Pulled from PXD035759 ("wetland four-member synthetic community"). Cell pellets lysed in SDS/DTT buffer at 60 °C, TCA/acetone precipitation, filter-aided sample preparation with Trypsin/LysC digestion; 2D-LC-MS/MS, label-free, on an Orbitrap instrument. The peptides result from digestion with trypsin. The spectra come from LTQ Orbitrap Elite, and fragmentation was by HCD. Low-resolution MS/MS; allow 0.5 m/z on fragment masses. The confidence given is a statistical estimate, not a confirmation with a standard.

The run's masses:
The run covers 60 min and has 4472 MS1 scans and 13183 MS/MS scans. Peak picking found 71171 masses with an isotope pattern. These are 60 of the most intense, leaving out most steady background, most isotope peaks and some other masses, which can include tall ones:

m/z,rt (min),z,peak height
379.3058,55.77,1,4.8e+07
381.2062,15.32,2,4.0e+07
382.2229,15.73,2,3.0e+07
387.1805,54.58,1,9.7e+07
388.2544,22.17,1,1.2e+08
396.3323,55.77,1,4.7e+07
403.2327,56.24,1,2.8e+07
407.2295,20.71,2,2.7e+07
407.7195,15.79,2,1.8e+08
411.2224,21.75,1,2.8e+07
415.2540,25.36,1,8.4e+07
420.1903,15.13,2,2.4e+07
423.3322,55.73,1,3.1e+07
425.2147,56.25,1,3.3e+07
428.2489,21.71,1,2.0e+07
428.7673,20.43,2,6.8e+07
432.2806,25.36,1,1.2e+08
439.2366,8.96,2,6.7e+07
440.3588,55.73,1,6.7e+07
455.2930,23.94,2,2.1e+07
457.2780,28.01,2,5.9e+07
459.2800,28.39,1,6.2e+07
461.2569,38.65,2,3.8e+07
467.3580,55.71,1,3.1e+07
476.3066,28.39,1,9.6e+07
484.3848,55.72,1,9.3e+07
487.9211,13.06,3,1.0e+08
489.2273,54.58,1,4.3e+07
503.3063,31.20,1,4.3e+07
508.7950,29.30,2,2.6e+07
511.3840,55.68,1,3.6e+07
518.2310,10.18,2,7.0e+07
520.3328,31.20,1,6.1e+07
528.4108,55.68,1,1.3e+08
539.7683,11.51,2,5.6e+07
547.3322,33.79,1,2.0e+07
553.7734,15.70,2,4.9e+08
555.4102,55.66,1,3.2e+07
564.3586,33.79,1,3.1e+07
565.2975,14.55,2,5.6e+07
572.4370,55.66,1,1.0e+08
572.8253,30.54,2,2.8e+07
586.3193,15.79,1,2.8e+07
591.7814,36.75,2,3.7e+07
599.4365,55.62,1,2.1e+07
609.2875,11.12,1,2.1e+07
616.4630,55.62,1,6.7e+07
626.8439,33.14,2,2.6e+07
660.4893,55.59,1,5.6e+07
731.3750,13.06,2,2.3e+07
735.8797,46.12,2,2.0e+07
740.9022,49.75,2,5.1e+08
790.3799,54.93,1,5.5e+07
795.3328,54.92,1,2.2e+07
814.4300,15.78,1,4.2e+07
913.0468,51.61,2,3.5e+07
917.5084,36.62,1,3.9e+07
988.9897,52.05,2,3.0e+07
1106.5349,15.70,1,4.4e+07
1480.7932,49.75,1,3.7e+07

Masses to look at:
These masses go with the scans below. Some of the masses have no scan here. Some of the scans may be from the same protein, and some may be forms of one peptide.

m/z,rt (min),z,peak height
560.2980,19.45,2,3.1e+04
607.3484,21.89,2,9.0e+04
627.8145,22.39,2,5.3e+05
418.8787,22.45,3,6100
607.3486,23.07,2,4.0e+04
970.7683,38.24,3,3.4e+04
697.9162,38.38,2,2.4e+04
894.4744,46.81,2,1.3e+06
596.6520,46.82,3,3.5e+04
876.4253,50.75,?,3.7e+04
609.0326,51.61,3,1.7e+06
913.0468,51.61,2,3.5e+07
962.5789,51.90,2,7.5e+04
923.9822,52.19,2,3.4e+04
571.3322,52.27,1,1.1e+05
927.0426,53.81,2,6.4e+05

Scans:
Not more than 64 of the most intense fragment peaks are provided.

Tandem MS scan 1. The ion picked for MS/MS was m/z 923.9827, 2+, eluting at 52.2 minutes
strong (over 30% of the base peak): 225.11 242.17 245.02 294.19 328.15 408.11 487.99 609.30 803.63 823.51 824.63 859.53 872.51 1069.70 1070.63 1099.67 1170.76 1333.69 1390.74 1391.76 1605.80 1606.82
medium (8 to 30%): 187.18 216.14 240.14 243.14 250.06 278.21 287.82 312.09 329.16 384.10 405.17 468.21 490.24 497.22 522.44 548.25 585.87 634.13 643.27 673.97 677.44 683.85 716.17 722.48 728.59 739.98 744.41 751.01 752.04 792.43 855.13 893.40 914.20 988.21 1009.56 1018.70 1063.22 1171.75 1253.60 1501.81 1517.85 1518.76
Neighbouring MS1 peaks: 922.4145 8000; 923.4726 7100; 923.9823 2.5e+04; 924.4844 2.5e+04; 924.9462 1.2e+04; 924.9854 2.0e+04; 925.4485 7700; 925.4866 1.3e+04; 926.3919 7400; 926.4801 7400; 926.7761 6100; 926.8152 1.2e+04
Fragment matches:
294.19 y2+ +FK
522.44 y4+ +DL
609.30 y5+ +S
722.48 y6+ +L
823.51 y7+ +T
1069.70 y9+ +FV
1170.76 y10+ +T
585.87 y10++
1333.69 y11+ +Y
1390.74 y12+ +G
1518.76 y13+ +Q
1605.80 y14+ +S
803.63 y14++
242.17 b2+ +LQ
329.16 b3+ +S
677.44 b6+ +QGY
1501.81 y13-NH3+
751.01 y13-H2O++
225.11 b2-NH3+
312.09 b3-NH3+
497.22 b5-NH3+
1070.63 y9+ isotope
1171.75 y10+ isotope
1391.76 y12+ isotope
1606.82 y14+ isotope
Candidates, best first:
* LQSQGYTFVTLSDLFK (confidence 99%)
From: cellulase (Ccel_0286, B8I593)

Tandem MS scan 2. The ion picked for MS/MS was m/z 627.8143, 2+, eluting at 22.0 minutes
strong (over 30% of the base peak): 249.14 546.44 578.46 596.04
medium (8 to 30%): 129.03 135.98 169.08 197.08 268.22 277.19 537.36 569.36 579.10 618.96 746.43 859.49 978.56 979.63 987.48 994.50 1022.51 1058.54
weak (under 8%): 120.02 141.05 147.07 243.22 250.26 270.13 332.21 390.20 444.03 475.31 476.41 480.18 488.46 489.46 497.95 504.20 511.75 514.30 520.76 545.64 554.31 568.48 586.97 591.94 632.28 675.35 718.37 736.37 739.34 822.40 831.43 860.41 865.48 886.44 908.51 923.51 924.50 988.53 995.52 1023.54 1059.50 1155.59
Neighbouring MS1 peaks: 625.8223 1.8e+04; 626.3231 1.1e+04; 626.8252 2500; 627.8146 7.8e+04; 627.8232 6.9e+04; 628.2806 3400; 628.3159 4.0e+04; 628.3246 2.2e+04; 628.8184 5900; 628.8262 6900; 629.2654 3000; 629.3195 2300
Fragment matches:
147.07 y1+ +K
332.21 y3+ +GQ
739.34 y6+ +M[Oxidation]M[Oxidation]I
886.44 y7+ +F
987.48 y8+ +T
1058.54 y9+ +A
1155.59 y10+ +P
578.46 y10++
197.08 b2+ +VP
268.22 b3+ +A
923.51 b8+
129.03 y1-H2O+
569.36 y10-H2O++
169.08 a2+
618.96 p-H2O++
120.02 imm. F
924.50 b8+ isotope
988.53 y8+ isotope
1059.50 y9+ isotope
Candidates, best first:
* VPATFM[Oxidation]M[Oxidation]IGQK (confidence 99%)
From: cellulase (Ccel_0286, B8I593)

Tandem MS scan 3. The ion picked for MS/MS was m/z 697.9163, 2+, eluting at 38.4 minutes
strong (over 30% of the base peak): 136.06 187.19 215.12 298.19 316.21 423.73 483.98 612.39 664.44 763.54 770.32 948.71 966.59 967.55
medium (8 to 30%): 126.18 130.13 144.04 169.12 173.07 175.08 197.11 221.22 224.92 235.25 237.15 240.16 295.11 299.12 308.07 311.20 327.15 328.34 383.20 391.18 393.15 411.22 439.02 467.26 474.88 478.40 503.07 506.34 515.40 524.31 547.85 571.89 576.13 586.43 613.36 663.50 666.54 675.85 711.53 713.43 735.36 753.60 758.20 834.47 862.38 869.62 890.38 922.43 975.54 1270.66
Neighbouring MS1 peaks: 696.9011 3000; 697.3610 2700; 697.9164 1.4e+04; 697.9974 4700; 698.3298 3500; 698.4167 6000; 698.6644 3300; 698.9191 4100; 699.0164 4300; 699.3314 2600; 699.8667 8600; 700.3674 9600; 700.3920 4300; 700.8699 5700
Fragment matches:
515.40 y5+
612.39 y6+ +P
713.43 y7+ +T
770.32 y8+ +G
869.62 y9+ +V
966.59 y10+ +P
483.98 y10++
215.12 b2+ +TI
316.21 b3+ +T
130.13 y1-NH3+
197.11 b2-H2O+
298.19 b3-H2O+
411.22 b4-H2O+
664.44 b7-H2O+
187.19 a2+
613.36 y6+ isotope
967.55 y10+ isotope
Candidates, best first:
* TITLPVGTPPITGK (confidence 99%)
From: cellulase (Ccel_0286, B8I593)

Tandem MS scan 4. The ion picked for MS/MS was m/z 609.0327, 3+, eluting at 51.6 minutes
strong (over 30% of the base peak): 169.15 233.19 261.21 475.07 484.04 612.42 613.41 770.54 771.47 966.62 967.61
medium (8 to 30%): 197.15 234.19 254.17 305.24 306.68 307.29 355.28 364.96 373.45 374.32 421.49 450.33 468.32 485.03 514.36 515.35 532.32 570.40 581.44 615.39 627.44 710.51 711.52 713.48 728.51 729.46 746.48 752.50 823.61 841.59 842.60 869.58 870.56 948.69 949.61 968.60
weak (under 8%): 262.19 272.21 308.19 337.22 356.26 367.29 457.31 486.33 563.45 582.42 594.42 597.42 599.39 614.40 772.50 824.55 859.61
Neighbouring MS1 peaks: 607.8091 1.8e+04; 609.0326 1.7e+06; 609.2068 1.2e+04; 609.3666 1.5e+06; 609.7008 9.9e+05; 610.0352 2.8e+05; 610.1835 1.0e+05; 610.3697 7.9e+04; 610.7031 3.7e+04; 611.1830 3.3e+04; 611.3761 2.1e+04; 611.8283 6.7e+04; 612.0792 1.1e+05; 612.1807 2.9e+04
Compared with scan 3, this peptide measures about 430.26 Da heavier. Recurring here: scan 3's y5+, y6+, y7+, y8+, y9+, y10+ and y10++. Moved by the same mass: scan 3's b3+ to 746.48 (b7+ here).
Fragment matches:
305.24 y3+ +TGK
515.35 y5+ +PI
612.42 y6+ +P
713.48 y7+ +T
770.54 y8+ +G
869.58 y9+ +V
966.62 y10+ +P
484.04 y10++
261.21 b2+ +FL
374.32 b3+ +L
532.32 b5+ +GT
746.48 b7+ +IT
859.61 b8+ +L
594.42 y6-H2O+
514.36 b5-H2O+
627.44 b6-H2O+
728.51 b7-H2O+
841.59 b8-H2O+
233.19 a2+
613.41 y6+ isotope
771.47 y8+ isotope
870.56 y9+ isotope
967.61 y10+ isotope
Candidates, best first:
* FLLGTITLPVGTPPITGK (confidence 99%)
From: cellulase (Ccel_0286, B8I593)

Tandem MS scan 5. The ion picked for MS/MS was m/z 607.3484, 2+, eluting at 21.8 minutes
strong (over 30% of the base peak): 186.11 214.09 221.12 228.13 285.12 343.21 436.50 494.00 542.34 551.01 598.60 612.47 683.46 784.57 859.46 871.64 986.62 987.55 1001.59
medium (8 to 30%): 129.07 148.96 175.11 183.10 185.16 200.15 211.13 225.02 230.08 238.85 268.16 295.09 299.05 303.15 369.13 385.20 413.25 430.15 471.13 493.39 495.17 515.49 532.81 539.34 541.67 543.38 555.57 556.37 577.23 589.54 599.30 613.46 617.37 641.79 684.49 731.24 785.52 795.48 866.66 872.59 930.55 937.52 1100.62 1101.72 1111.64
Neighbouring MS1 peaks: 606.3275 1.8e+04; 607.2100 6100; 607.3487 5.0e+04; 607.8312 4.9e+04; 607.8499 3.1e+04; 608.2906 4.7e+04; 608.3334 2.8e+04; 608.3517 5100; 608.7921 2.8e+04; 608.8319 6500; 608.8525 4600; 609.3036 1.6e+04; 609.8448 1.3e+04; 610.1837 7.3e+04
Fragment matches:
175.11 y1+ +R
303.15 y2+ +K
515.49 y4+ +VI
612.47 y5+ +P
683.46 y6+ +A
784.57 y7+ +T
871.64 y8+ +S
436.50 y8++
986.62 y9+ +D
494.00 y9++
1100.62 y10+ +N
551.01 y10++
228.13 b2+ +IN
343.21 b3+ +D
430.15 b4+ +S
211.13 b2-NH3+
413.25 b4-NH3+
200.15 a2+
598.60 p-H2O++
613.46 y5+ isotope
684.49 y6+ isotope
785.52 y7+ isotope
872.59 y8+ isotope
987.55 y9+ isotope
1101.72 y10+ isotope
Candidates, best first:
* INDSTAPVIKR (confidence 99%)
From: cellulase (Ccel_0286, B8I593)

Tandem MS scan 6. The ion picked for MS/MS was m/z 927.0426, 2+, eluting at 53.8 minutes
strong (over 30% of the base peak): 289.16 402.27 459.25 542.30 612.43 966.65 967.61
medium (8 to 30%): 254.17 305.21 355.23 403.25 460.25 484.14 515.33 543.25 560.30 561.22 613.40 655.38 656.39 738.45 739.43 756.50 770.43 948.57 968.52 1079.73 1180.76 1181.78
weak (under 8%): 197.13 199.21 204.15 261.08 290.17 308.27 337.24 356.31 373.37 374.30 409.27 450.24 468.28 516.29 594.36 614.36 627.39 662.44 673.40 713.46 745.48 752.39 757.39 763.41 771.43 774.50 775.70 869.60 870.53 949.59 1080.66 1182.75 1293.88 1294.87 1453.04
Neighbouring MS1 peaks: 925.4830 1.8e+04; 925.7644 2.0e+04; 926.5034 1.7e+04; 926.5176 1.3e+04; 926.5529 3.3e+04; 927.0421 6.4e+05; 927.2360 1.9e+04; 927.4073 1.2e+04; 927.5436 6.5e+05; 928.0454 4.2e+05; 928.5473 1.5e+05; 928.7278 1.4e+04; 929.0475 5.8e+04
Compared with scan 4, the neutral mass is about 27.99 Da heavier. Recurring here: scan 4's y3+, y5+, y6+, y7+, y8+, y10+ and y10++. Moved by the same mass: scan 4's b2+ to 289.16, b3+ to 402.27, b5+ to 560.30, b7+ to 774.50.
Fragment matches:
204.15 y2+ +GK
305.21 y3+ +T
515.33 y5+ +PI
612.43 y6+ +P
713.46 y7+ +T
770.43 y8+ +G
966.65 y10+ +PV
484.14 y10++
1079.73 y11+ +L
1180.76 y12+ +T
1293.88 y13+ +I
289.16 b2+ +[Formyl]-FL
402.27 b3+ +L
459.25 b4+ +G
560.30 b5+ +T
673.40 b6+ +I
774.50 b7+ +T
594.36 y6-H2O+
752.39 y8-H2O+
948.57 y10-H2O+
542.30 b5-H2O+
655.38 b6-H2O+
756.50 b7-H2O+
261.08 a2+
374.30 a3+
403.25 b3+ isotope
460.25 b4+ isotope
516.29 y5+ isotope
543.25 b5-H2O+ isotope
561.22 b5+ isotope
613.40 y6+ isotope
656.39 b6-H2O+ isotope
757.39 b7-H2O+ isotope
771.43 y8+ isotope
967.61 y10+ isotope
1080.66 y11+ isotope
1181.78 y12+ isotope
Candidates, best first:
* [Formyl]-FLLGTITLPVGTPPITGK (confidence 90%)
From: cellulase (Ccel_0286, B8I593)

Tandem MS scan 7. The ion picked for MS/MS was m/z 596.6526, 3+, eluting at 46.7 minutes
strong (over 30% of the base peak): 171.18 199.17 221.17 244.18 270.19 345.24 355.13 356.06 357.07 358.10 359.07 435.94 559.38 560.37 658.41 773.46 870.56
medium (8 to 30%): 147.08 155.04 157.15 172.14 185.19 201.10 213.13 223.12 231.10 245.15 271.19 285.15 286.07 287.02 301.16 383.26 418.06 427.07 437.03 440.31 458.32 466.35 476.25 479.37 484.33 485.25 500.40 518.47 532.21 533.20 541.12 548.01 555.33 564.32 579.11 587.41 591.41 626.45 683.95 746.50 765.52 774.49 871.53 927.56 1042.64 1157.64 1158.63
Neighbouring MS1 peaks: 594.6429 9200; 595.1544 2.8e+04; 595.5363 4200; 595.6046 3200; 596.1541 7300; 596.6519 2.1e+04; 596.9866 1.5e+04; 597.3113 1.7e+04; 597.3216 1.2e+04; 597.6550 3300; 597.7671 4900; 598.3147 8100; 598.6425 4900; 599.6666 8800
Fragment matches:
147.08 y1+ +K
244.18 y2+ +P
345.24 y3+ +T
458.32 y4+ +L
559.38 y5+ +T
658.41 y6+ +V
773.46 y7+ +D
870.56 y8+ +P
435.94 y8++
927.56 y9+ +G
1042.64 y10+ +D
1157.64 y11+ +D
199.17 b2+ +VV
270.19 b3+ +A
383.26 b4+ +L
484.33 b5+ +T
746.50 b7+ +FD
440.31 y4-H2O+
466.35 b5-H2O+
171.18 a2+
560.37 y5+ isotope
774.49 y7+ isotope
871.53 y8+ isotope
1158.63 y11+ isotope
Candidates, best first:
* VVALTFDDGPDVTLTPK (confidence 99%)
From: cellulase (Ccel_0286, B8I593)

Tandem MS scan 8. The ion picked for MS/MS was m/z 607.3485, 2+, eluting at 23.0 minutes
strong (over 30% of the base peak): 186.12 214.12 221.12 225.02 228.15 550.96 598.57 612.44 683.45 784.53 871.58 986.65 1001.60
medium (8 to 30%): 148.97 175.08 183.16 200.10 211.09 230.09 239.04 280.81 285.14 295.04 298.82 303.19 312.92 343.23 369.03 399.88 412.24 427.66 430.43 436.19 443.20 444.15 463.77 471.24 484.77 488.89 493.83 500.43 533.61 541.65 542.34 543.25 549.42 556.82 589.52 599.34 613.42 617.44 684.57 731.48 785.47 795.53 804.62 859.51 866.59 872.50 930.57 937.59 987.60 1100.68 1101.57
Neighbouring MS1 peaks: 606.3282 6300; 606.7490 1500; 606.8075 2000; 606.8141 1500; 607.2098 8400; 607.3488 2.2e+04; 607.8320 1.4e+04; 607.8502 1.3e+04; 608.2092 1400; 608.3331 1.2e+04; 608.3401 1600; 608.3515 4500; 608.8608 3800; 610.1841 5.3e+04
Same precursor as scan 5. The peaks in common include scan 5's y5+, y6+, y7+, y8+, y9+, y9++, y10+ and y10++.
Fragment matches:
175.08 y1+ +R
303.19 y2+ +K
612.44 y5+ +PVI
683.45 y6+ +A
784.53 y7+ +T
871.58 y8+ +S
986.65 y9+ +D
493.83 y9++
1100.68 y10+ +N
550.96 y10++
228.15 b2+ +IN
343.23 b3+ +D
285.14 y2-H2O+
211.09 b2-NH3+
412.24 b4-H2O+
200.10 a2+
598.57 p-H2O++
613.42 y5+ isotope
684.57 y6+ isotope
785.47 y7+ isotope
872.50 y8+ isotope
987.60 y9+ isotope
1101.57 y10+ isotope
Candidates, best first:
* INDSTAPVIKR (confidence 99%)
From: cellulase (Ccel_0286, B8I593)

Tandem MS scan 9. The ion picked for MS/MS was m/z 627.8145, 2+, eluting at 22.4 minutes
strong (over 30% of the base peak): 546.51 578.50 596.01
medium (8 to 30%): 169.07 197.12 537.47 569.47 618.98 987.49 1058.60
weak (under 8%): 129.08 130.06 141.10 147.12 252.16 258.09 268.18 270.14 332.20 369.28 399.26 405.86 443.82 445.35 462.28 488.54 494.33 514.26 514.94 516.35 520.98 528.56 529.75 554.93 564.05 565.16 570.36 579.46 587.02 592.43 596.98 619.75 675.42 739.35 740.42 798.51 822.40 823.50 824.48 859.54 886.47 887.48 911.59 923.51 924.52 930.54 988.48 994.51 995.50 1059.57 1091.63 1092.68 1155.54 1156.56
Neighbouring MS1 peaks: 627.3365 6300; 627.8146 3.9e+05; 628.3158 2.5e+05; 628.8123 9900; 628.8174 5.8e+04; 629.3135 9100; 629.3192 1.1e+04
Same precursor as scan 2 and at about the same time. The peaks in common include that scan's y1+, y3+, y6+, y7+, y8+, y9+, y10+ and y10++.
Fragment matches:
147.12 y1+ +K
332.20 y3+ +GQ
445.35 y4+ +I
592.43 y5+ +M[Oxidation]
739.35 y6+ +M[Oxidation]
886.47 y7+ +F
443.82 y7++
987.49 y8+ +T
494.33 y8++
1058.60 y9+ +A
529.75 y9++
1155.54 y10+ +P
578.50 y10++
197.12 b2+ +VP
268.18 b3+ +A
369.28 b4+ +T
923.51 b8+
129.08 y1-H2O+
569.47 y10-H2O++
1091.63 b10-NH3+
169.07 a2+
618.98 p-H2O++
740.42 y6+ isotope
887.48 y7+ isotope
924.52 b8+ isotope
988.48 y8+ isotope
1059.57 y9+ isotope
1092.68 b10-NH3+ isotope
1156.56 y10+ isotope
Candidates, best first:
* VPATFM[Oxidation]M[Oxidation]IGQK (confidence 99%)
From: cellulase (Ccel_0286, B8I593)

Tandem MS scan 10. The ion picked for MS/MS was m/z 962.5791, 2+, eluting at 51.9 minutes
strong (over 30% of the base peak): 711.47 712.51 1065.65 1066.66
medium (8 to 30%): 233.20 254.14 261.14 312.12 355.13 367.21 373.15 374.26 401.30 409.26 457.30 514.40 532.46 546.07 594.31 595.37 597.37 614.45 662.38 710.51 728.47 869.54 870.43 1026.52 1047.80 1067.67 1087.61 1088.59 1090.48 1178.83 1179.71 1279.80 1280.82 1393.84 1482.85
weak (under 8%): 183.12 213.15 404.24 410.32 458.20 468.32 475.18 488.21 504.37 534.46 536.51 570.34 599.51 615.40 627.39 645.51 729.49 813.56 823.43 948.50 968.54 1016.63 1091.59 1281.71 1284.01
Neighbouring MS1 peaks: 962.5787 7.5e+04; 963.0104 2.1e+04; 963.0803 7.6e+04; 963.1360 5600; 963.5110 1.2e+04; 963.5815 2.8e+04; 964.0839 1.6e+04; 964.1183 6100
Against scan 4, the neutral mass is about 99.07 Da heavier. Recurring here: scan 4's b2+, b3+ and b5+. Shifted by that mass: that scan's y3+ to 404.24 (y4+ here), y5+ to 614.45 (y6+ here), y6+ to 711.47 (y7+ here), y8+ to 869.54 (y9+ here), y9+ to 968.54 (y10+ here).
Fragment matches:
404.24 y4+
614.45 y6+ +PI
711.47 y7+ +P
869.54 y9+ +GT
968.54 y10+ +V
1065.65 y11+ +P
1178.83 y12+ +L
1279.80 y13+ +T
261.14 b2+ +FL
374.26 b3+ +L
532.46 b5+ +GT
645.51 b6+ +I
597.37 y6-NH3+
514.40 b5-H2O+
627.39 b6-H2O+
728.47 b7-H2O+
233.20 a2+
504.37 a5+
712.51 y7+ isotope
870.43 y9+ isotope
1066.66 y11+ isotope
1179.71 y12+ isotope
Candidates, best first:
* FLLGTITLPVGTPPITGKV (confidence 98%)
From: cellulase (Ccel_0286, B8I593)

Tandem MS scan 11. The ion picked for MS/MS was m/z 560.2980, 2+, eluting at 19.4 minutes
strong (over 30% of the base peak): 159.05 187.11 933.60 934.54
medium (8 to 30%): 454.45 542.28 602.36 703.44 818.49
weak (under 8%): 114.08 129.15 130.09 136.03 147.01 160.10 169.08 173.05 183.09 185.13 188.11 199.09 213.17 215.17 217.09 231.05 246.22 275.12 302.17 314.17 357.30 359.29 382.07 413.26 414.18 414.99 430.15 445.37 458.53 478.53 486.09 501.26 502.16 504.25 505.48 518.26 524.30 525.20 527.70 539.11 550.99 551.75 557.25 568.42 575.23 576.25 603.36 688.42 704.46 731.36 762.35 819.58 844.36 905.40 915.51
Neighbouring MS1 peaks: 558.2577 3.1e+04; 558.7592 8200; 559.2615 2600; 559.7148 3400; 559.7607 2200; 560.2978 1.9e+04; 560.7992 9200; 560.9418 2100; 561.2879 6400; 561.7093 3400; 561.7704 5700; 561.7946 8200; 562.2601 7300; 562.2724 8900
Fragment matches:
246.22 y2+ +VK
359.29 y3+ +I
602.36 y6+ +TAA
703.44 y7+ +T
818.49 y8+ +D
933.60 y9+ +D
187.11 b2+ +SV
302.17 b3+ +D
518.26 b5+ +DT
129.15 y1-H2O+
413.26 y4-NH3+
915.51 y9-H2O+
169.08 b2-H2O+
159.05 a2+
603.36 y6+ isotope
704.46 y7+ isotope
819.58 y8+ isotope
934.54 y9+ isotope
Candidates, best first:
* SVDDTTAAIVK (confidence 99%)
From: cellulase (Ccel_0286, B8I593)

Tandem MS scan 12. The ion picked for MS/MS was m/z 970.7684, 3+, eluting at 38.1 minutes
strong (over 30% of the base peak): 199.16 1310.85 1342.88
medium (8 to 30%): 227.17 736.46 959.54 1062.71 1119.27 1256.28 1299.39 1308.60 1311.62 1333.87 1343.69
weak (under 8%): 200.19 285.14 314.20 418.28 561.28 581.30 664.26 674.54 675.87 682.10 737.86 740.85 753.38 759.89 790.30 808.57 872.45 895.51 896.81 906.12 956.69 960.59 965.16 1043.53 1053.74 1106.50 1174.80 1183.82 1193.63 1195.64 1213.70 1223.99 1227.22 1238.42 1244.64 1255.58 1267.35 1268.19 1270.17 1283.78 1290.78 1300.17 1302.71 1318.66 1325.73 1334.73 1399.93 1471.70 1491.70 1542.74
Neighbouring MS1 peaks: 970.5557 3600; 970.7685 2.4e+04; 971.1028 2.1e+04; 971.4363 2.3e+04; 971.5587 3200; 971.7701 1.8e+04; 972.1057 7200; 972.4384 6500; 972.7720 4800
Fragment matches:
418.28 y4+
581.30 y5+ +Y
872.45 y8+ +GM[Oxidation]S
959.54 y9+ +S
1106.50 y10+ +M[Oxidation]
1193.63 y11+ +S
1308.60 y12+ +D
1471.70 y13+ +Y
736.46 y13++
1542.74 y14+ +A
1062.71 y19++
1119.27 y20++ +I
1183.82 y21++ +E
1227.22 y22++ +S
1255.58 y23++ +G
1299.39 y24++ +S
1342.88 y25++ +S
227.17 b2+ +II
674.54 b7+
1333.87 y25-H2O++
199.16 a2+
960.59 y9+ isotope
Candidates, best first:
* IISSGSEIGNHSWAYDSM[Oxidation]SGM[Oxidation]SYSAIK (confidence 99%)
From: cellulase (Ccel_0286, B8I593)

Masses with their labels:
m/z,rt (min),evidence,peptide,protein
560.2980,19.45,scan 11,SVDDTTAAIVK,cellulase (B8I593)
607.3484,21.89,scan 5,INDSTAPVIKR,cellulase (B8I593)
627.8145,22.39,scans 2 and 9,VPATFM[Oxidation]M[Oxidation]IGQK,cellulase (B8I593)
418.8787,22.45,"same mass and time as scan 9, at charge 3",VPATFM[Oxidation]M[Oxidation]IGQK,cellulase (B8I593)
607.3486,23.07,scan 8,INDSTAPVIKR,cellulase (B8I593)
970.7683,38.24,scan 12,IISSGSEIGNHSWAYDSM[Oxidation]SGM[Oxidation]SYSAIK,cellulase (B8I593)
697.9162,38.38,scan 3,TITLPVGTPPITGK,cellulase (B8I593)
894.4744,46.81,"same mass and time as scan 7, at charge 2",VVALTFDDGPDVTLTPK,cellulase (B8I593)
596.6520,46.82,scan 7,VVALTFDDGPDVTLTPK,cellulase (B8I593)
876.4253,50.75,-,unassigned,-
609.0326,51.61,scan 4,FLLGTITLPVGTPPITGK,cellulase (B8I593)
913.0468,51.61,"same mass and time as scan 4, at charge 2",FLLGTITLPVGTPPITGK,cellulase (B8I593)
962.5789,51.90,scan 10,FLLGTITLPVGTPPITGKV,cellulase (B8I593)
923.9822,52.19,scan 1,LQSQGYTFVTLSDLFK,cellulase (B8I593)
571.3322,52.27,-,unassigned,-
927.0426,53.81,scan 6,[Formyl]-FLLGTITLPVGTPPITGK,cellulase (B8I593)

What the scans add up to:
- Scans 1, 2, 3, 4, 5, 6, 7, 8, 9, 10, 11 and 12: 9 peptides of cellulase (Ccel_0286, B8I593). These scans cover residues 88-122, 132-180, 182-192 and 275-290 of its 308 residues.